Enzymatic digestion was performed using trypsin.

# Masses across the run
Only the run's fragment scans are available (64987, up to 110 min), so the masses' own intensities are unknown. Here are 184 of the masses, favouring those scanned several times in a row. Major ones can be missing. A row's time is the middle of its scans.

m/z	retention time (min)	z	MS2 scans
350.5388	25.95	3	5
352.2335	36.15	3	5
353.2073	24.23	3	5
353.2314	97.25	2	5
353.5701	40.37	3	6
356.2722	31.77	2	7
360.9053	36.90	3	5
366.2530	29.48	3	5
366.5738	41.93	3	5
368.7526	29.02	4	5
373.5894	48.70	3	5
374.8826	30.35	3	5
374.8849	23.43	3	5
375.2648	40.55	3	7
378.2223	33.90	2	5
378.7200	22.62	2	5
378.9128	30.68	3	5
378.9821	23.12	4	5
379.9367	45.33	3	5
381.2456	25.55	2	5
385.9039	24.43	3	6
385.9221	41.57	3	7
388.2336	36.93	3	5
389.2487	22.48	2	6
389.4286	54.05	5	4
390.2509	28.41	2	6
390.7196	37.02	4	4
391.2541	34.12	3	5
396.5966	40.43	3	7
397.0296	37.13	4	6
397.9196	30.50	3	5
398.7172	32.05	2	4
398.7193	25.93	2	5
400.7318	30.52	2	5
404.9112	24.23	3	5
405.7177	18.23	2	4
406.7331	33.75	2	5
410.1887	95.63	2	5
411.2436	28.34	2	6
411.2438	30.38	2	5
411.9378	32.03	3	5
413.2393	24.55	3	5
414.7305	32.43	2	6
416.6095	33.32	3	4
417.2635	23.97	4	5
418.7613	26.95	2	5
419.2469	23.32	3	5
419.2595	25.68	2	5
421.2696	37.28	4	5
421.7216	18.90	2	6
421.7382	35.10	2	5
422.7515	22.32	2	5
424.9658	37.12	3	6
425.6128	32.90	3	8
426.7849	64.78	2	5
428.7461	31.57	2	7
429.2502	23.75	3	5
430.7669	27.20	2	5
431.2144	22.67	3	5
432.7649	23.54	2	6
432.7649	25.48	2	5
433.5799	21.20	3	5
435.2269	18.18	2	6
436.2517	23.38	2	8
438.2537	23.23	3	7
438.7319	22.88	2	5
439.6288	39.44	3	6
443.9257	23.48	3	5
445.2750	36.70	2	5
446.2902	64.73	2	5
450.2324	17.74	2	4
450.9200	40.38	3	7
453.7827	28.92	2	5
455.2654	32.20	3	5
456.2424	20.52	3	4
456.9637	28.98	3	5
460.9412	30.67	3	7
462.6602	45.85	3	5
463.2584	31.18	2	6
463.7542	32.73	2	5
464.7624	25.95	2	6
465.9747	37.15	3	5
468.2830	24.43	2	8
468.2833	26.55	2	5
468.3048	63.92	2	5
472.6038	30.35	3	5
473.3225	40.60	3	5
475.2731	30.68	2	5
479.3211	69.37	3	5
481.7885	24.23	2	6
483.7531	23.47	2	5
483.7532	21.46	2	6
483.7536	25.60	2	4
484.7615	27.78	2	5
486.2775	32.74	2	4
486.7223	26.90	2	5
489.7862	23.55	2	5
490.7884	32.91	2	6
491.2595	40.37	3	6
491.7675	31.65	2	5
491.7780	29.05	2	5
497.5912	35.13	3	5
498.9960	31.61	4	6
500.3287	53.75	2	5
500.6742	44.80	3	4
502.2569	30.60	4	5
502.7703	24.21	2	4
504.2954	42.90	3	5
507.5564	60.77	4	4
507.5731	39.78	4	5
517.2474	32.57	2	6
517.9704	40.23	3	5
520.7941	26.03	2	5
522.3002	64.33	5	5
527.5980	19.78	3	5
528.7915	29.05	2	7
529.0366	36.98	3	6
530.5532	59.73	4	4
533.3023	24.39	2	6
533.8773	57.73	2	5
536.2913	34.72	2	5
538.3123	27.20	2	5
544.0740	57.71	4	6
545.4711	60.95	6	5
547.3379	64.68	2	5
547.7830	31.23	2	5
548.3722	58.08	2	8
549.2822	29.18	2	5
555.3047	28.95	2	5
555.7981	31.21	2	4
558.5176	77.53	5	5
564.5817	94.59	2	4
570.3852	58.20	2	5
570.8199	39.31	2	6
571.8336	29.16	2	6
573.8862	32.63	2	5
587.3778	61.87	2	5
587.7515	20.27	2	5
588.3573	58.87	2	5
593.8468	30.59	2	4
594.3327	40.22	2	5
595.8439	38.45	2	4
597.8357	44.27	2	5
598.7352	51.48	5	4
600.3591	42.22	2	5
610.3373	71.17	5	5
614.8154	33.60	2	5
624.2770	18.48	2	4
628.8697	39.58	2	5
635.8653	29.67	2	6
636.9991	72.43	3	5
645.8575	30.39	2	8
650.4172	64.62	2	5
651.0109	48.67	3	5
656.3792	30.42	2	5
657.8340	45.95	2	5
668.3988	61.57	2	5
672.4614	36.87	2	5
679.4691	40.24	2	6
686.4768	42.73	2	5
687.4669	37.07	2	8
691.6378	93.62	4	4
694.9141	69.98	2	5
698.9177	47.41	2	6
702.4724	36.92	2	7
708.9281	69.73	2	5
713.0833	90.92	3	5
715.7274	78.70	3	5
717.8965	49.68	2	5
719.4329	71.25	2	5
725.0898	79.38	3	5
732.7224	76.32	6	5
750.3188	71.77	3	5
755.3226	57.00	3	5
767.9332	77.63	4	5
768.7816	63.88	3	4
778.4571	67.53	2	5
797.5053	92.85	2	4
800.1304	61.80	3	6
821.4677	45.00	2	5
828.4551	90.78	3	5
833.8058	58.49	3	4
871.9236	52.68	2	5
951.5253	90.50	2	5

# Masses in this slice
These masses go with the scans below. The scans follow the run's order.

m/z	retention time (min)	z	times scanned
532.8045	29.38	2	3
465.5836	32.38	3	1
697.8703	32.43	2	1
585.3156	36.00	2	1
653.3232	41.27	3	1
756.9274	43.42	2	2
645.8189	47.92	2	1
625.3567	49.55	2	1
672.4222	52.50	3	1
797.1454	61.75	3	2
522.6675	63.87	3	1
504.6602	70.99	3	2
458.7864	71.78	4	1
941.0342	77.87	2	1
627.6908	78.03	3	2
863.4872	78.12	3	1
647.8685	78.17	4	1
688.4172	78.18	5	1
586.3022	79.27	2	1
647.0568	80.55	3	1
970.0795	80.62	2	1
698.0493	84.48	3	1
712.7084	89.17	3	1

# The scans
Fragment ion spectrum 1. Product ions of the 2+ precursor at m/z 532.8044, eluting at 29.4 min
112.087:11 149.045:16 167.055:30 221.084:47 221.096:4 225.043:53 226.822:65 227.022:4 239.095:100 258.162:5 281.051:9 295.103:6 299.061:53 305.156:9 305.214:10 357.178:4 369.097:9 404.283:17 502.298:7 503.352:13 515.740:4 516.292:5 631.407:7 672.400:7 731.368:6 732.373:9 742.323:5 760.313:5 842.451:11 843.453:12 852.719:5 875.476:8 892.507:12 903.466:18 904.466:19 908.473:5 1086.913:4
Fragment matches: -
First choice: unassigned

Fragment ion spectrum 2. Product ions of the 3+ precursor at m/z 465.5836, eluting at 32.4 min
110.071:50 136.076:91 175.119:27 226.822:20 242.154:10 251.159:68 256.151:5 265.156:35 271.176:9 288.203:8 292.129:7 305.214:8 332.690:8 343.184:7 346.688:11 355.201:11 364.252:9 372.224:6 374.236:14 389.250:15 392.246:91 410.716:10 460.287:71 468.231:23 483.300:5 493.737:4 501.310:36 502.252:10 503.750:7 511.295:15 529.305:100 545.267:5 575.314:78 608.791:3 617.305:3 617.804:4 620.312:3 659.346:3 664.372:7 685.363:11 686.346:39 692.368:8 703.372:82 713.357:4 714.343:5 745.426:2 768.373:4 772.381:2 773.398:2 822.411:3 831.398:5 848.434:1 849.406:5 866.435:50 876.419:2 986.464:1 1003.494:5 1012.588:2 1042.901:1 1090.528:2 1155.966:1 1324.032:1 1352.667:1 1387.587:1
Fragment matches:
175.119,y1
288.203,y2
389.250,y3
460.287,y4
575.314,y5
703.372,y6
866.435,y7
1003.494,y8
502.252,y8²⁺
392.246,b1
529.305,b2
265.156,b2²⁺
692.368,b3
346.688,b3²⁺
410.716,b4²⁺
468.231,b5²⁺
503.750,b6²⁺
271.176,y2-NH3
372.224,y3-NH3
685.363,y6-H2O
686.346,y6-NH3
343.184,y6-H2O²⁺
849.406,y7-NH3
986.464,y8-NH3
493.737,y8-NH3²⁺
511.295,b2-H2O
256.151,b2-H2O²⁺
545.267,b7-H2O²⁺
364.252,a1
501.310,a2
664.372,a3
292.129,int. YQ
110.071,H immonium
136.076,Y immonium
305.214,tag ion
First choice: (tmtpro)-SHYQDATLR
Estimated confidence: 99%

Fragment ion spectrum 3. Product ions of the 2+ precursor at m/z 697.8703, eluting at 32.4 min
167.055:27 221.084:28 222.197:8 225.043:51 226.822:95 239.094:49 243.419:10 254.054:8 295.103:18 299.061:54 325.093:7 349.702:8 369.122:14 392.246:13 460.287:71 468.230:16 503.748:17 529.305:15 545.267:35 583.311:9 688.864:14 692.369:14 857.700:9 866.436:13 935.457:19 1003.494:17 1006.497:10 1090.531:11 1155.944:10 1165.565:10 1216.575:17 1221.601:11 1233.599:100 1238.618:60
The same neutral mass as scan 2, in a different charge state and at about the same time. Recurring here: scan 2's b1, b2, b3, b5²⁺, b6²⁺, y4, y7 and y8.
Fragment matches:
460.287,y4
866.436,y7
1003.494,y8
392.246,b1
529.305,b2
692.369,b3
935.457,b5
468.230,b5²⁺
1006.497,b6
503.748,b6²⁺
545.267,b7-H2O²⁺
688.864,prec-H2O²⁺
First choice: (tmtpro)-SHYQDATLR
Estimated confidence: 99%

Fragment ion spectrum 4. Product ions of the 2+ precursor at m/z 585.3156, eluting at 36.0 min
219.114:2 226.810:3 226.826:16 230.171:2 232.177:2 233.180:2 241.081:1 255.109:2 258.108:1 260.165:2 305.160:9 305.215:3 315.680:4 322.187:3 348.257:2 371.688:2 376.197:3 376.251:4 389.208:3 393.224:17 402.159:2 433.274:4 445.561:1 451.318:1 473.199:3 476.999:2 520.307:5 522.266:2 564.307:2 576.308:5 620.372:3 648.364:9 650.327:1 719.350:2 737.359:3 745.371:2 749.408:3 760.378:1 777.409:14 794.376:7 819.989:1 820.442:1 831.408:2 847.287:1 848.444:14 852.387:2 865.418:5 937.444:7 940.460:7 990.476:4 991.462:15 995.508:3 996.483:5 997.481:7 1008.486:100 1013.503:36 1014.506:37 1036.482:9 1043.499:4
Fragment matches:
322.187,y2
393.224,y3
522.266,y4
650.327,y5
737.359,y6
794.376,y7
376.251,b1
433.274,b2
520.307,b3
648.364,b4
777.409,b5
848.444,b6
995.508,b7
305.160,y2-NH3
376.197,y3-NH3
719.350,y6-H2O
760.378,b5-NH3
831.408,b6-NH3
348.257,a1
620.372,a4
749.408,a5
576.308,prec-H2O²⁺
402.159,int. GSQE
305.215,tag ion
First choice: (tmtpro)-AGSQEAFR
Estimated confidence: 99%

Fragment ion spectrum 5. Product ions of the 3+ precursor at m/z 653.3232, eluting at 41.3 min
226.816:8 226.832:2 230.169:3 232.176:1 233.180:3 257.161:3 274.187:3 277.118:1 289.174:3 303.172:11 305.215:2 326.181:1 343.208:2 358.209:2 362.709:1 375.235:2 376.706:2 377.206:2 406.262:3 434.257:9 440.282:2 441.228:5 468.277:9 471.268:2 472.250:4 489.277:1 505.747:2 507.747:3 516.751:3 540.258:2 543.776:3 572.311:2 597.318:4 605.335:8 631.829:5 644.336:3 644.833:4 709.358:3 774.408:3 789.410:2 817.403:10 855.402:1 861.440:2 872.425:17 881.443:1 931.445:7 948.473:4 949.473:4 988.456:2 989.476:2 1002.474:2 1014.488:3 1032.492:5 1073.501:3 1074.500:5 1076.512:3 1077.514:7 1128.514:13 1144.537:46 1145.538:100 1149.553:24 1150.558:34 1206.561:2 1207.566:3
Fragment matches:
343.208,y3
471.268,y4
572.311,y5
774.408,y7
861.440,y8
948.473,y9
1077.514,y10
1206.561,y11
468.277,b1
605.335,b2
303.172,b2²⁺
376.706,b3²⁺
881.443,b4
441.228,b4²⁺
505.747,b5²⁺
326.181,y3-NH3
931.445,y9-NH3
540.258,b6-H2O²⁺
440.282,a1
305.215,tag ion
949.473,y9 iso1
First choice: (tmtpro)-YHFEQ(deam)SSTTTQPAR
Estimated confidence: 99%

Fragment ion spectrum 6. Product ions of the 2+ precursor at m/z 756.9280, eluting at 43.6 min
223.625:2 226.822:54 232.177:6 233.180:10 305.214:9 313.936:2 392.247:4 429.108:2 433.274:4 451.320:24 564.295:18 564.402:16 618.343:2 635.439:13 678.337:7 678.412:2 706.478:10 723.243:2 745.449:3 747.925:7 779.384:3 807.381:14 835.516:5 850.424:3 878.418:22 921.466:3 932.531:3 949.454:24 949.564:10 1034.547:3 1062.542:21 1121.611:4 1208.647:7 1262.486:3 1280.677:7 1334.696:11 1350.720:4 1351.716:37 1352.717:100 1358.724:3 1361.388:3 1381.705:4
Fragment matches:
451.320,y1
564.402,y2
635.439,y3
706.478,y4
835.516,y5
949.564,y6
1121.611,y8
392.247,b1
564.295,b3
678.337,b4
807.381,b5
878.418,b6
949.454,b7
1062.542,b8
932.531,y6-NH3
779.384,a5
850.424,a6
1034.547,a8
747.925,prec-H2O²⁺
305.214,tag ion
First choice: (tmtpro)-SGDNEAALK(tmtpro)
Estimated confidence: 99%

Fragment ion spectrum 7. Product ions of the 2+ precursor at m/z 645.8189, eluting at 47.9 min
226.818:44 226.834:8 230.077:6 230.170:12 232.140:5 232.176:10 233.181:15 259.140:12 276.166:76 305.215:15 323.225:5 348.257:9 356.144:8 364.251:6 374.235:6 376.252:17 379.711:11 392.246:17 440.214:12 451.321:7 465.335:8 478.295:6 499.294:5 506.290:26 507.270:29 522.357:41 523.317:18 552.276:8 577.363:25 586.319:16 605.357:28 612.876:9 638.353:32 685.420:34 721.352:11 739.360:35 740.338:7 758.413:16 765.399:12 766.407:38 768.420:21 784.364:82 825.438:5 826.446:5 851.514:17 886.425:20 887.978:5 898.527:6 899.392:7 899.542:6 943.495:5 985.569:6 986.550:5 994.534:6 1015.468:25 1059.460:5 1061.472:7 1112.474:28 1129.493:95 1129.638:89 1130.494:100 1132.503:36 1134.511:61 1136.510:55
Fragment matches:
276.166,y2
552.276,y4
784.364,y6
899.392,y7
392.246,b1
507.270,b2
739.360,b4
886.425,b5
1015.468,b6
259.140,y2-NH3
721.352,b4-H2O
364.251,a1
305.215,tag ion
First choice: (tmtpro)-SDMTFETR
Estimated confidence: 99%

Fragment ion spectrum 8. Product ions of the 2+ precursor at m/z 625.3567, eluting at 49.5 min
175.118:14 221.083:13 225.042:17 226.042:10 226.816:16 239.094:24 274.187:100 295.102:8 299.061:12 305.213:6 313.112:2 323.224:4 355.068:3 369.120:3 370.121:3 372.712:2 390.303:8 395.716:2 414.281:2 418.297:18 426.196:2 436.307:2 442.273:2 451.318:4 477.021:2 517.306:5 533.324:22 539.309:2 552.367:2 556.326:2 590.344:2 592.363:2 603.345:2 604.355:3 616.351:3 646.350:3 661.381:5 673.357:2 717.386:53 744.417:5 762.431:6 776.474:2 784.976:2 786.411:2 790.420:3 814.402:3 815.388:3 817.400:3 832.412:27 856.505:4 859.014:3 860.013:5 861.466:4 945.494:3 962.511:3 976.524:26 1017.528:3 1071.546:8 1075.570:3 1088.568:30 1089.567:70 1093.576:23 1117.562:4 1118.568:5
Fragment matches:
175.118,y1
517.306,y5
646.350,y6
832.412,y8
418.297,b1
604.355,b3
790.420,b5
861.466,b6
962.511,b7
442.273,y4-H2O
814.402,y8-H2O
815.388,y8-NH3
390.303,a1
762.431,a5
616.351,prec-H2O²⁺
305.213,tag ion
First choice: (tmtpro)-LGEEGATLR
Estimated confidence: 99%

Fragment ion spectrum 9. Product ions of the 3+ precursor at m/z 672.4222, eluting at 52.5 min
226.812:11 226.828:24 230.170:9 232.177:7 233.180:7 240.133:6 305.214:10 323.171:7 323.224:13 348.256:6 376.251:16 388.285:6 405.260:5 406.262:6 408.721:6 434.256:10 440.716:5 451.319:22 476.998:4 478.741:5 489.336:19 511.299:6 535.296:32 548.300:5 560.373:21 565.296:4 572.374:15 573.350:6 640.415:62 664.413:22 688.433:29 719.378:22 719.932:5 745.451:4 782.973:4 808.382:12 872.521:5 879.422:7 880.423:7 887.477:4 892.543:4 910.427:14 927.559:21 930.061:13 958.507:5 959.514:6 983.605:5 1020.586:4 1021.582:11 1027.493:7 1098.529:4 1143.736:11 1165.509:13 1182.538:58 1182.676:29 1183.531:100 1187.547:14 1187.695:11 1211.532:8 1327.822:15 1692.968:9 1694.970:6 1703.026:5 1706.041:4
Fragment matches:
451.319,y1
1143.736,y4
572.374,y4²⁺
1327.822,y6
664.413,y6²⁺
376.251,b1
489.336,b2
560.373,b3
688.433,b4
872.521,b6
782.973,b9²⁺
719.932,y7-NH3²⁺
348.256,a1
305.214,tag ion
First choice: (tmtpro)-ALAQPSPYK(tmtpro)K(tmtpro)
Estimated confidence: 98%

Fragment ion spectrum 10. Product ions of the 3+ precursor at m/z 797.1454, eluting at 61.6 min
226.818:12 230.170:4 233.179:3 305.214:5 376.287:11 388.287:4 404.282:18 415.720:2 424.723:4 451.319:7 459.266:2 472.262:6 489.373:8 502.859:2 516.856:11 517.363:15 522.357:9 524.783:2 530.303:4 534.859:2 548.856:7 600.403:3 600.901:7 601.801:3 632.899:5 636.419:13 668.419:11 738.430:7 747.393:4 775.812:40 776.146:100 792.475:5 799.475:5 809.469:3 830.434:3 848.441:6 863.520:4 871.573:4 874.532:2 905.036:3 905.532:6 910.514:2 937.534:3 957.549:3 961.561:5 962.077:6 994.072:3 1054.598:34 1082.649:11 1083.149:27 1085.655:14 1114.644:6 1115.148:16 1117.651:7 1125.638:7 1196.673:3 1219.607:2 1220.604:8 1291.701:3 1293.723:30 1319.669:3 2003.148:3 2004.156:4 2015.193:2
Fragment matches:
459.266,y5
530.303,y6
799.475,y9
957.549,y11
1054.598,y12
1125.638,y13
1196.673,y14
1293.723,y15
863.520,y16²⁺
404.282,b1
517.363,b2
548.856,b4²⁺
632.899,b6²⁺
668.419,b7²⁺
600.403,b3-CH4SO
376.287,a1
489.373,a2
775.812,prec-CH4SO³⁺
305.214,tag ion
776.146,prec-CH4SO³⁺ iso1
First choice: (tmtpro)-VIM(ox)K(tmtpro)PAAPGTGVIAGGAVR
Estimated confidence: 99%

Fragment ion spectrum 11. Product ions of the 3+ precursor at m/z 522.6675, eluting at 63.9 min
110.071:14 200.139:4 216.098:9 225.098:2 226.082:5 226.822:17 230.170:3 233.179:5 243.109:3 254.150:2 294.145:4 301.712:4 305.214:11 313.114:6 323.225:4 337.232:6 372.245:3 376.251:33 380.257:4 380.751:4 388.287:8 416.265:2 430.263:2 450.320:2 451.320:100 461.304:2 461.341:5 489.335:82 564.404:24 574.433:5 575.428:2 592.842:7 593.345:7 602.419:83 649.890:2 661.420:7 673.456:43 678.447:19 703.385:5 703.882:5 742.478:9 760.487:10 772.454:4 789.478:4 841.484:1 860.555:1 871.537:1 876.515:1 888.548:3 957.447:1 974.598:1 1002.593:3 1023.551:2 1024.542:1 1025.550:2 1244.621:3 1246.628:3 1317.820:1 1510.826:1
Fragment matches:
451.320,y1
564.404,y2
678.447,y3
376.251,b1
489.335,b2
602.419,b3
673.456,b4
760.487,b5
888.548,b6
1002.593,b7
661.420,y3-NH3
789.478,y4-NH3
876.515,y5-NH3
742.478,b5-H2O
461.341,a2
860.555,a6
974.598,a7
216.098,int. SQ
243.109,int. QN
305.214,tag ion
First choice: (tmtpro)-ALLASQNIK(tmtpro)
Estimated confidence: 99%

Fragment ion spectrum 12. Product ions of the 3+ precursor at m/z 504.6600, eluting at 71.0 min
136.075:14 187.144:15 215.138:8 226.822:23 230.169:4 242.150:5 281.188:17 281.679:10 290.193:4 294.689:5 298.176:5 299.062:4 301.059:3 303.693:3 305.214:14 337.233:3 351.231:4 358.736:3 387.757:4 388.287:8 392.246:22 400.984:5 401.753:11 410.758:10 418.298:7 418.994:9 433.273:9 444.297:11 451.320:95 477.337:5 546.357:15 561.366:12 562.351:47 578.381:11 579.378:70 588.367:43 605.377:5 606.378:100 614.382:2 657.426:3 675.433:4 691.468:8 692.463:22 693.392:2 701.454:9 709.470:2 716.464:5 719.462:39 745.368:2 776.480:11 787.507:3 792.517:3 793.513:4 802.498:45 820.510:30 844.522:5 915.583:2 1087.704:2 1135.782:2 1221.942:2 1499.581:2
Fragment matches:
451.320,y1
579.378,y2
290.193,y2²⁺
692.463,y3
793.513,y4
392.246,b1
606.378,b3
719.462,b4
820.510,b5
561.366,y2-H2O
562.351,y2-NH3
281.679,y2-NH3²⁺
675.433,y3-NH3
776.480,y4-NH3
588.367,b3-H2O
701.454,b4-H2O
802.498,b5-H2O
915.583,b6-H2O
477.337,a2
578.381,a3
691.468,a4
792.517,a5
187.144,int. LT-CO
215.138,int. LT
242.150,int. LQ
305.214,tag ion
First choice: (tmtpro)-SLTLTLQK(tmtpro)
Estimated confidence: 99%

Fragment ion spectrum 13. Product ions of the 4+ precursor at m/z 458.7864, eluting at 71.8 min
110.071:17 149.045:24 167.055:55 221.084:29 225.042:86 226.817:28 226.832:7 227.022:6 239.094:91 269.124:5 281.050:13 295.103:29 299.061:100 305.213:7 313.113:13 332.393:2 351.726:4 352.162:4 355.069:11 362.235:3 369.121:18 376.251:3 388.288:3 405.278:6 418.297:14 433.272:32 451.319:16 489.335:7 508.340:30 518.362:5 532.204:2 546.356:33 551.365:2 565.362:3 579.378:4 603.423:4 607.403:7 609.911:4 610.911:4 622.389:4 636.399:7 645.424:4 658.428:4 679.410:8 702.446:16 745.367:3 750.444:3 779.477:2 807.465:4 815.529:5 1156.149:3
Fragment matches:
451.319,y1
508.340,y2
579.378,y3
636.399,y4
750.444,y5
362.235,b1
433.272,b2
546.356,b3
645.424,b4
702.446,b5
815.529,b6
405.278,a2
518.362,a3
269.124,int. GPN
305.213,tag ion
First choice: (tmtpro)-GAIVGIIGPNGAGK(tmtpro)
Estimated confidence: 99%

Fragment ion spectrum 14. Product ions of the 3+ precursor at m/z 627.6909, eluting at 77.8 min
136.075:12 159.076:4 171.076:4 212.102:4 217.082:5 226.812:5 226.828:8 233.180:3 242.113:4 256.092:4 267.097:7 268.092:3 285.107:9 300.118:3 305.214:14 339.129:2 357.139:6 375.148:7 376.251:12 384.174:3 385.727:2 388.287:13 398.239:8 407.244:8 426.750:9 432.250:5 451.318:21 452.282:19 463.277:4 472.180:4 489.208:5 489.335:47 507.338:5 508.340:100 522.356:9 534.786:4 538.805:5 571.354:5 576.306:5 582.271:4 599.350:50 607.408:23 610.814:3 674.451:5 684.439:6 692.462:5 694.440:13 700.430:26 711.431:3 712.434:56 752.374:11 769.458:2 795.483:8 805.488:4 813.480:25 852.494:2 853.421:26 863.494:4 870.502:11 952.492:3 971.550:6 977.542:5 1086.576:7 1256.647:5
Fragment matches:
451.318,y1
508.340,y2
607.408,y3
694.440,y4
795.483,y5
452.282,b1
599.350,b2
712.434,b3
813.480,b4
870.502,b5
971.550,b6
1086.576,b7
852.494,b5-H2O
1256.647,b9-H2O
571.354,a2
684.439,a3
159.076,int. TG
217.082,int. TD
375.148,int. TGTD
305.214,tag ion
First choice: (tmtpro)-FFITGTDTSVGK(tmtpro)
Estimated confidence: 99%

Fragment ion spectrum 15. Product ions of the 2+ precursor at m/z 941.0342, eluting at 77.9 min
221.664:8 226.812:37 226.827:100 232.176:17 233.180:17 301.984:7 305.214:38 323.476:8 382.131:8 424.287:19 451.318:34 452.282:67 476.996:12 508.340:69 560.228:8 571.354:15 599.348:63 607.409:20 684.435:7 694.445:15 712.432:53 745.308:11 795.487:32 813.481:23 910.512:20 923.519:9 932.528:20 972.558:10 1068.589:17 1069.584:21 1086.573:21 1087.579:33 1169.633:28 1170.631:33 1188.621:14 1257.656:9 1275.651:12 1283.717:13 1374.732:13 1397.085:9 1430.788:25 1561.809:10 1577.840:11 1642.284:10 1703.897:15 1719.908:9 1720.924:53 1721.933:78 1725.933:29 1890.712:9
The same neutral mass as scan 14, at another charge and at about the same time. Recurring here: scan 14's b3, b4, b7, y1, y2, y3, y4 and y5.
Fragment matches:
451.318,y1
508.340,y2
607.409,y3
694.445,y4
795.487,y5
910.512,y6
1068.589,y8
1169.633,y9
452.282,b1
599.348,b2
712.432,b3
813.481,b4
1086.573,b7
424.287,a1
571.354,a2
684.435,a3
932.528,prec-NH3²⁺
305.214,tag ion
1069.584,y8 iso1
1170.631,y9 iso1
First choice: (tmtpro)-FFITGTDTSVGK(tmtpro)
Estimated confidence: 99%

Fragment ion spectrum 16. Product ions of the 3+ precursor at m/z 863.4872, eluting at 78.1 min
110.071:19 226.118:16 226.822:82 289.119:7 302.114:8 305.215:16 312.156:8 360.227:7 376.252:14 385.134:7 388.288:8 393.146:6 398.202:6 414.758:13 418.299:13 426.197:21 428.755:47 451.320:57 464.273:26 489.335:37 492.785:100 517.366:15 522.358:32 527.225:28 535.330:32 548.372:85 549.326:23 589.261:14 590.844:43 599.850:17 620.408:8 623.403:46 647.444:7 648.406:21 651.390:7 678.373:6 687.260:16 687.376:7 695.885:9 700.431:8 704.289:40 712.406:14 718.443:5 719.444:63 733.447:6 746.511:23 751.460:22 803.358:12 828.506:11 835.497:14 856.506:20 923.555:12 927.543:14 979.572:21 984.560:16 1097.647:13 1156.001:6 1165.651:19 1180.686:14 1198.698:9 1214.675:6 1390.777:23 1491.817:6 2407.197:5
Fragment matches:
451.320,y1
522.358,y2
623.403,y3
751.460,y4
979.572,y6
1165.651,y7
1390.777,y9
695.885,y9²⁺
1491.817,y10
418.299,b1
517.366,b2
648.406,b3
719.444,b4
856.506,b5
428.755,b5²⁺
927.543,b6
464.273,b6²⁺
984.560,b7
492.785,b7²⁺
1097.647,b8
549.326,b8²⁺
1198.698,b9
599.850,b9²⁺
712.406,b11²⁺
733.447,y4-H2O
687.376,y9-NH3²⁺
1180.686,b9-H2O
590.844,b9-H2O²⁺
620.408,a3
828.506,a5
226.118,int. PQ
302.114,int. WD
527.225,int. PQWD
110.071,H immonium
305.215,tag ion
First choice: (tmtpro)-LVMAHAGITPQWDLQTAK(tmtpro)
Estimated confidence: 99%

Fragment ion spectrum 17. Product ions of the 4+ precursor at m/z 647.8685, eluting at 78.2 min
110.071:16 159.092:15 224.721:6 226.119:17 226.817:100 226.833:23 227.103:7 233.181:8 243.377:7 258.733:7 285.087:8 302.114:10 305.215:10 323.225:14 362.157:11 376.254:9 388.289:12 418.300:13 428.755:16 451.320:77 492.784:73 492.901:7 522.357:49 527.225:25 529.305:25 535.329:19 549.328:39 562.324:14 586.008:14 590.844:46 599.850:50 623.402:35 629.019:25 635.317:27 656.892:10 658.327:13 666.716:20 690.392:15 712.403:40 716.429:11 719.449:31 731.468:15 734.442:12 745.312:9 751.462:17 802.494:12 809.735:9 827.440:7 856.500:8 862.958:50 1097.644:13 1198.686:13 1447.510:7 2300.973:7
Same neutral mass as scan 16, at another charge and at about the same time. Recurring here: scan 16's b8²⁺, b9, b9²⁺, b11²⁺, y1, y2, y3 and y4.
Fragment matches:
451.320,y1
522.357,y2
623.402,y3
751.462,y4
418.300,b1
719.449,b4
856.500,b5
428.755,b5²⁺
492.784,b7²⁺
1097.644,b8
549.328,b8²⁺
1198.686,b9
599.850,b9²⁺
712.403,b11²⁺
862.958,b13²⁺
734.442,y4-NH3
590.844,b9-H2O²⁺
226.119,int. PQ
302.114,int. WD
527.225,int. PQWD
110.071,H immonium
159.092,W immonium
305.215,tag ion
First choice: (tmtpro)-LVMAHAGITPQWDLQTAK(tmtpro)
Estimated confidence: 99%

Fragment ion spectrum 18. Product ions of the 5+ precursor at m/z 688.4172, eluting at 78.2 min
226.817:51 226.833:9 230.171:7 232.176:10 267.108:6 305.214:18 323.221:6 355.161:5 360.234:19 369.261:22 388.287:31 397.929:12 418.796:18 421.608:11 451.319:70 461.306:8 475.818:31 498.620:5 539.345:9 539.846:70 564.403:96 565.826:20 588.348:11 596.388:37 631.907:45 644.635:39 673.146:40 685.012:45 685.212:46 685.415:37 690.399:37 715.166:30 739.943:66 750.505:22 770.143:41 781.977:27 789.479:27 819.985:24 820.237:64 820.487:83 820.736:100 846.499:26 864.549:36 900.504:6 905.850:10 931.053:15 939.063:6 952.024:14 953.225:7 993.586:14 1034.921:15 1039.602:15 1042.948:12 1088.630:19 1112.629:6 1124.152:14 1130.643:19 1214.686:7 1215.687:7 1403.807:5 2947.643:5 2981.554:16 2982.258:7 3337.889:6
Fragment matches:
451.319,y1
564.403,y2
750.505,y4
864.549,y5
993.586,y6
1130.643,y7
565.826,y7²⁺
781.977,y8²⁺
931.053,y11²⁺
1088.630,y14²⁺
1124.152,y15²⁺
369.261,b1²⁺
418.796,b2²⁺
475.818,b3²⁺
539.846,b4²⁺
596.388,b5²⁺
631.907,b6²⁺
739.943,b8²⁺
789.479,b9²⁺
846.499,b10²⁺
770.143,b13³⁺
1112.629,y7-H2O
685.012,prec-NH3⁵⁺
267.108,int. HE
305.214,tag ion
685.212,prec-NH3⁵⁺ iso1
685.415,prec-NH3⁵⁺ iso2
First choice: (tmtpro)-K(tmtpro)VNQLASEVNALK(tmtpro)HENSVLK(tmtpro)
Estimated confidence: 99%

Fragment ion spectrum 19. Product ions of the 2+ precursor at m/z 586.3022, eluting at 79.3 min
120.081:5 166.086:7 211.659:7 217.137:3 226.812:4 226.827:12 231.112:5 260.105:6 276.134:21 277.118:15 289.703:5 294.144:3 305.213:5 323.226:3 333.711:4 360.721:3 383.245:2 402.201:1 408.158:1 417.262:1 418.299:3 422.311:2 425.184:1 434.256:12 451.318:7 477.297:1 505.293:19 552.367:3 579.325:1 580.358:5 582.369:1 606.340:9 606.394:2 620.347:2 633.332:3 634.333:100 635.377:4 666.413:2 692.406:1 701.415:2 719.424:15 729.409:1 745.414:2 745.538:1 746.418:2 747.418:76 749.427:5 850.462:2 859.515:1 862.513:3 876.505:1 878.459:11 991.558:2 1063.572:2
Fragment matches:
166.086,y1
294.144,y2
425.184,y3
434.256,b1
505.293,b2
634.333,b3
747.418,b4
878.459,b5
276.134,y2-H2O
277.118,y2-NH3
408.158,y3-NH3
729.409,b4-H2O
477.297,a2
606.340,a3
719.424,a4
850.462,a5
260.105,int. MQ
120.081,F immonium
305.213,tag ion
First choice: (tmtpro)-EAELMQF
Estimated confidence: 99%

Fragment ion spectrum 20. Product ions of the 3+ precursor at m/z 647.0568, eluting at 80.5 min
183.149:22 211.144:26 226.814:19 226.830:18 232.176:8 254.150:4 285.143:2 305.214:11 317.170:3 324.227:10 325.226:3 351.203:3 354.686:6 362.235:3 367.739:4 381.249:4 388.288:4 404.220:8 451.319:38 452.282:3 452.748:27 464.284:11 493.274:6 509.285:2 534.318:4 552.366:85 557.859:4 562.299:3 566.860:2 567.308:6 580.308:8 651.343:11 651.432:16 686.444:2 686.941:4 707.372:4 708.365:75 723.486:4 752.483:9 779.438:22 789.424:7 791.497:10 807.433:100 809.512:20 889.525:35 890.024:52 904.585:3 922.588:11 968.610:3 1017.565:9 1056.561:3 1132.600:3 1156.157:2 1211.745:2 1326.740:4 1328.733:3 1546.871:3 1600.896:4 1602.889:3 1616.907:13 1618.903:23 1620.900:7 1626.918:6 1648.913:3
Fragment matches:
451.319,y1
552.366,y2
651.432,y3
752.483,y4
922.588,y6
566.860,y8²⁺
362.235,b1
493.274,b2
580.308,b3
651.343,b4
708.365,b5
807.433,b6
1017.565,b8
367.739,y4-H2O²⁺
791.497,y5-H2O
904.585,y6-H2O
557.859,y8-H2O²⁺
562.299,b3-H2O
789.424,b6-H2O
779.438,a6
183.149,int. PI-CO
211.144,int. PI
254.150,int. GVP
324.227,int. PIL
381.249,int. PILG
305.214,tag ion
First choice: (tmtpro)-GMSAGVPILGTVTK(tmtpro)
Estimated confidence: 99%

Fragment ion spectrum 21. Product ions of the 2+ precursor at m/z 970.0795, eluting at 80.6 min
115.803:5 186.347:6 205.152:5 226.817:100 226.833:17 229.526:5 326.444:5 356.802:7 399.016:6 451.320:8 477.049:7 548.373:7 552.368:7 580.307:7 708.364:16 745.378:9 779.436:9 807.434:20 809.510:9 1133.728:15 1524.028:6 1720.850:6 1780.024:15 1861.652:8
The same neutral mass as scan 20, at another charge and at about the same time. The peaks in common include that scan's b3, b5, b6, y1 and y2.
Fragment matches:
451.320,y1
552.368,y2
809.510,y5
580.307,b3
708.364,b5
807.434,b6
779.436,a6
First choice: (tmtpro)-GMSAGVPILGTVTK(tmtpro)
Estimated confidence: 90%

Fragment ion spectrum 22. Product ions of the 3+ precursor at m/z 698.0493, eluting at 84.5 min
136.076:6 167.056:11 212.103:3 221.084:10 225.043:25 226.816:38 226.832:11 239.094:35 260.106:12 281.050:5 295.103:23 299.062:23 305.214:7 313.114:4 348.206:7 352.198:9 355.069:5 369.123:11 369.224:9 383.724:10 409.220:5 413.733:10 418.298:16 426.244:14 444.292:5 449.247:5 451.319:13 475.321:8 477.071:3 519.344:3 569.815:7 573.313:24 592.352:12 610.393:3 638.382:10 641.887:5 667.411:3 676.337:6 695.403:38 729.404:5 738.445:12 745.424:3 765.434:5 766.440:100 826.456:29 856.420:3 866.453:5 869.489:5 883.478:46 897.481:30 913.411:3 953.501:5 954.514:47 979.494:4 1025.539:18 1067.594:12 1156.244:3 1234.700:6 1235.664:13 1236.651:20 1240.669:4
Fragment matches:
369.224,y3
426.244,y4
573.313,y5
729.404,y7
826.456,y8
413.733,y8²⁺
883.478,y9
954.514,y10
1067.594,y11
418.298,b1
475.321,b2
638.382,b3
695.403,b4
766.440,b5
897.481,b6
1025.539,b7
352.198,y3-NH3
409.220,y4-NH3
866.453,y9-NH3
610.393,a3
667.411,a4
738.445,a5
869.489,a6
212.103,int. GPG
260.106,int. MQ
136.076,Y immonium
305.214,tag ion
First choice: (tmtpro)-LGYGAMQLAGPGVFGPPR
Estimated confidence: 99%

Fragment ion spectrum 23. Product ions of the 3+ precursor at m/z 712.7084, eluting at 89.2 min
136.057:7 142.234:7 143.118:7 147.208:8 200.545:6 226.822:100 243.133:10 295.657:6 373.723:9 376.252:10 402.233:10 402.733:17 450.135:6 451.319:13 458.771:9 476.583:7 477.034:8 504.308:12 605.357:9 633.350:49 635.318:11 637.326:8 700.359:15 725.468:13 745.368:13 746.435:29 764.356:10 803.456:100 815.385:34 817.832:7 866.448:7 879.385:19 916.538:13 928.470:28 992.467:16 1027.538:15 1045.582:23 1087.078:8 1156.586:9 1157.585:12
Fragment matches:
635.318,y5
764.356,y6
879.385,y7
992.467,y8
376.252,b1
504.308,b2
633.350,b3
746.435,b4
803.456,b5
916.538,b6
1045.582,b7
700.359,y6-CH4SO
815.385,y7-CH4SO
928.470,y8-CH4SO
1027.538,y9-CH4SO
1156.586,y10-CH4SO
605.357,a3
243.133,int. EL
1157.585,y10-CH4SO iso1
First choice: (tmtpro)-AQELGIEVIDEAEM(ox)LR
Estimated confidence: 99%

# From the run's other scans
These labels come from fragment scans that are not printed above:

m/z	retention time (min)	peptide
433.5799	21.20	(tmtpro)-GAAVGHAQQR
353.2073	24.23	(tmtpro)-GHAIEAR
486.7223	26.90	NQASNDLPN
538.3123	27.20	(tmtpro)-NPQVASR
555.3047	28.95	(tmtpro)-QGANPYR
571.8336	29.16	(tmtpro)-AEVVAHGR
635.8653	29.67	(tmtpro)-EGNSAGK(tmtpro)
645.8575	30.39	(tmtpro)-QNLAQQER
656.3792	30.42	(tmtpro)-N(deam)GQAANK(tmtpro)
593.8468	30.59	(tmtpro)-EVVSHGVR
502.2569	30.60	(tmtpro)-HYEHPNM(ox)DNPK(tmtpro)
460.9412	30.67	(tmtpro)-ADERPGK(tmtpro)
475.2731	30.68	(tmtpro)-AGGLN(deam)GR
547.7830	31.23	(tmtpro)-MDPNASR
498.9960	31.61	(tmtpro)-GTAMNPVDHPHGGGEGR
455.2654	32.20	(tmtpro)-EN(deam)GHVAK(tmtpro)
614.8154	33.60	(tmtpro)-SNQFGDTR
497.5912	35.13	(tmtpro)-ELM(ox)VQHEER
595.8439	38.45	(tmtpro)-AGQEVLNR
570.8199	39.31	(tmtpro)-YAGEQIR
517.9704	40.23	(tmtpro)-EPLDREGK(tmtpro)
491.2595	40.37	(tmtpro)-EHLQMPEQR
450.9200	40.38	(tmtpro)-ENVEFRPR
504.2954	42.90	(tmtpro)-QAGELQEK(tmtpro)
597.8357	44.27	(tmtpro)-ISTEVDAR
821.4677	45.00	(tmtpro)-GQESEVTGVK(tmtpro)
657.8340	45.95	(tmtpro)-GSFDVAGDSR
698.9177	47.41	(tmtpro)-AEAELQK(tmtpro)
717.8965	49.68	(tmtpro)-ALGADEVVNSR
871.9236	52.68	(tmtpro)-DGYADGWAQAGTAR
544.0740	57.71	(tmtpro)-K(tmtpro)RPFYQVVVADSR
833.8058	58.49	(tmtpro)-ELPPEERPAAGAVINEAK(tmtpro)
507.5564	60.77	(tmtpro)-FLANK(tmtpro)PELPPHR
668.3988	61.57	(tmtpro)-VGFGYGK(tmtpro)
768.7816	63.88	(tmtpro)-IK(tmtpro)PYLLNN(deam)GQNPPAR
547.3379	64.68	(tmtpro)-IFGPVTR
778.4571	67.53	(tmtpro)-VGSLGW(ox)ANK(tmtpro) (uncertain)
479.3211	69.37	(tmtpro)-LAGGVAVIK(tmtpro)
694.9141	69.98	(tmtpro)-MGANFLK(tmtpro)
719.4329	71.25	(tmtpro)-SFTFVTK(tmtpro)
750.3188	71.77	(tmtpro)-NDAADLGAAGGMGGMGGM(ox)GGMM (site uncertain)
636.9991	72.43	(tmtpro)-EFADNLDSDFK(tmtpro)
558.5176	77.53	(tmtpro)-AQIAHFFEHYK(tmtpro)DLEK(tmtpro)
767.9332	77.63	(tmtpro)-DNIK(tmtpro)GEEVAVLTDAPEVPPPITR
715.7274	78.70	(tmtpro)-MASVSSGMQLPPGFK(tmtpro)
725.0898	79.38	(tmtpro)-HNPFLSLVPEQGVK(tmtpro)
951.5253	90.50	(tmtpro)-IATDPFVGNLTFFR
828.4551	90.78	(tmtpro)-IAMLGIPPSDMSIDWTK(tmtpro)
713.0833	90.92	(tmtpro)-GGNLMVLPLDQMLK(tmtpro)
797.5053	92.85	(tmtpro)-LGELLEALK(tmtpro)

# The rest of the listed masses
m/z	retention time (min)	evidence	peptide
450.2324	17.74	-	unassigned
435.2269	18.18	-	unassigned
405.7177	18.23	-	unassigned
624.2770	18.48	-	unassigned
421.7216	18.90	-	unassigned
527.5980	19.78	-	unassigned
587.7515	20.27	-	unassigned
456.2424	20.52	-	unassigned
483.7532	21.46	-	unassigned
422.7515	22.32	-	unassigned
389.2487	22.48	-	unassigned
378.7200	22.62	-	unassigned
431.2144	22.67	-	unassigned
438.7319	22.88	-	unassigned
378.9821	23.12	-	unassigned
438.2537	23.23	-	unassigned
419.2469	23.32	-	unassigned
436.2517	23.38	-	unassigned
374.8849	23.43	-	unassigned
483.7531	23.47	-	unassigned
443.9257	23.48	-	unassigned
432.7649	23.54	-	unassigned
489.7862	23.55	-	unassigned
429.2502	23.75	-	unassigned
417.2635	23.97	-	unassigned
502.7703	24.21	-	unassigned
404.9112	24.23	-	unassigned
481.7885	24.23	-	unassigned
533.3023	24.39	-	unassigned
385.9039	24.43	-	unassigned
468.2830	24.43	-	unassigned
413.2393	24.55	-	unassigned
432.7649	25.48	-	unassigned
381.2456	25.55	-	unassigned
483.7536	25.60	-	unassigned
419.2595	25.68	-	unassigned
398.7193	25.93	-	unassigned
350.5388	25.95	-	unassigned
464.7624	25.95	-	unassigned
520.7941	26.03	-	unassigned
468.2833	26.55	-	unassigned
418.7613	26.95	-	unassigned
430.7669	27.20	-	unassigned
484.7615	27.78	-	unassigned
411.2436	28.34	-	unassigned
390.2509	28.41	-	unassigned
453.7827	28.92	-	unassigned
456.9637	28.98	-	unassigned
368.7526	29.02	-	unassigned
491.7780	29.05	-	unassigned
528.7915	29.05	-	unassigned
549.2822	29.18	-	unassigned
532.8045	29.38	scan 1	unassigned
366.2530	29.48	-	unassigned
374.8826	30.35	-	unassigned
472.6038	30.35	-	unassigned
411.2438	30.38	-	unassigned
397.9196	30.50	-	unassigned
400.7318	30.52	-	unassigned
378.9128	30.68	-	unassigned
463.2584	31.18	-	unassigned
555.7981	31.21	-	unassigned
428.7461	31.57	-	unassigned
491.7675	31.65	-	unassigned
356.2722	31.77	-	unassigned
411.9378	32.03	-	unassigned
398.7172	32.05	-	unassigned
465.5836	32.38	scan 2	(tmtpro)-SHYQDATLR
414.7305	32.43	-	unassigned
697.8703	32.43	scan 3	(tmtpro)-SHYQDATLR
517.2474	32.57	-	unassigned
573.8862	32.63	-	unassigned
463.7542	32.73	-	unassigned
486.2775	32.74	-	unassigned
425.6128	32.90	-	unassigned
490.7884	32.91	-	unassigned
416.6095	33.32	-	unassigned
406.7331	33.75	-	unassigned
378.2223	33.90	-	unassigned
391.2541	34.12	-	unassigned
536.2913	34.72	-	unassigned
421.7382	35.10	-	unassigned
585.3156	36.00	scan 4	(tmtpro)-AGSQEAFR
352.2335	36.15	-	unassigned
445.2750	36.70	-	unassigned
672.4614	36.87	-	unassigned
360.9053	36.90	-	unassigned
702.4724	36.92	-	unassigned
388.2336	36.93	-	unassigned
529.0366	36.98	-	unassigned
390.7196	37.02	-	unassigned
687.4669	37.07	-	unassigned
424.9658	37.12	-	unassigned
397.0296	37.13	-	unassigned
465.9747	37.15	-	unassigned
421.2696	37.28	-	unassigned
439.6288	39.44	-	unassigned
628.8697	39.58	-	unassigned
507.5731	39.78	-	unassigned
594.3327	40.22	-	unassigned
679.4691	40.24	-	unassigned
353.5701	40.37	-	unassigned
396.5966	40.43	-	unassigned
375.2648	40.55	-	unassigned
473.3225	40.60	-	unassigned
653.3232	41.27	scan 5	(tmtpro)-YHFEQ(deam)SSTTTQPAR
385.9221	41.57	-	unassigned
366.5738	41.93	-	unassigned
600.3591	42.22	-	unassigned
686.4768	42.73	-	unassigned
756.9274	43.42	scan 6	(tmtpro)-SGDNEAALK(tmtpro)
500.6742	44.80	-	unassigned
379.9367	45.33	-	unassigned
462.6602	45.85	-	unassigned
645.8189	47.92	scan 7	(tmtpro)-SDMTFETR
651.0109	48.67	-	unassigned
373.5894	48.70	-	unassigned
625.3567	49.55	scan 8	(tmtpro)-LGEEGATLR
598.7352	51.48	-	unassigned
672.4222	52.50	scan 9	(tmtpro)-ALAQPSPYK(tmtpro)K(tmtpro)
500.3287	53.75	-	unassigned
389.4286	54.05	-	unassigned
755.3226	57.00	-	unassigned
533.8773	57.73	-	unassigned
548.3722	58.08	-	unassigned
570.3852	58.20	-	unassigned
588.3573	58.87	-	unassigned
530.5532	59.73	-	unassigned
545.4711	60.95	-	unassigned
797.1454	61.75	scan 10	(tmtpro)-VIM(ox)K(tmtpro)PAAPGTGVIAGGAVR
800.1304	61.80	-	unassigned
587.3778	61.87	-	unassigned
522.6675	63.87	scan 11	(tmtpro)-ALLASQNIK(tmtpro)
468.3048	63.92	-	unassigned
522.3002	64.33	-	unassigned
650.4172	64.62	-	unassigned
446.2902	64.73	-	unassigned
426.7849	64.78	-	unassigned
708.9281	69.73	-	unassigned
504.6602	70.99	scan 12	(tmtpro)-SLTLTLQK(tmtpro)
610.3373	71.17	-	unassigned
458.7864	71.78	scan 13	(tmtpro)-GAIVGIIGPNGAGK(tmtpro)
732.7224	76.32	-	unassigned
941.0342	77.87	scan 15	(tmtpro)-FFITGTDTSVGK(tmtpro)
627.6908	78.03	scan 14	(tmtpro)-FFITGTDTSVGK(tmtpro)
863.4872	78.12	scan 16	(tmtpro)-LVMAHAGITPQWDLQTAK(tmtpro)
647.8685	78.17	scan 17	(tmtpro)-LVMAHAGITPQWDLQTAK(tmtpro)
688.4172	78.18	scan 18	(tmtpro)-K(tmtpro)VNQLASEVNALK(tmtpro)HENSVLK(tmtpro)
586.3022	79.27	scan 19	(tmtpro)-EAELMQF
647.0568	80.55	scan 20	(tmtpro)-GMSAGVPILGTVTK(tmtpro)
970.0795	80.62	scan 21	(tmtpro)-GMSAGVPILGTVTK(tmtpro)
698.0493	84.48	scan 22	(tmtpro)-LGYGAMQLAGPGVFGPPR
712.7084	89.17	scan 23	(tmtpro)-AQELGIEVIDEAEM(ox)LR
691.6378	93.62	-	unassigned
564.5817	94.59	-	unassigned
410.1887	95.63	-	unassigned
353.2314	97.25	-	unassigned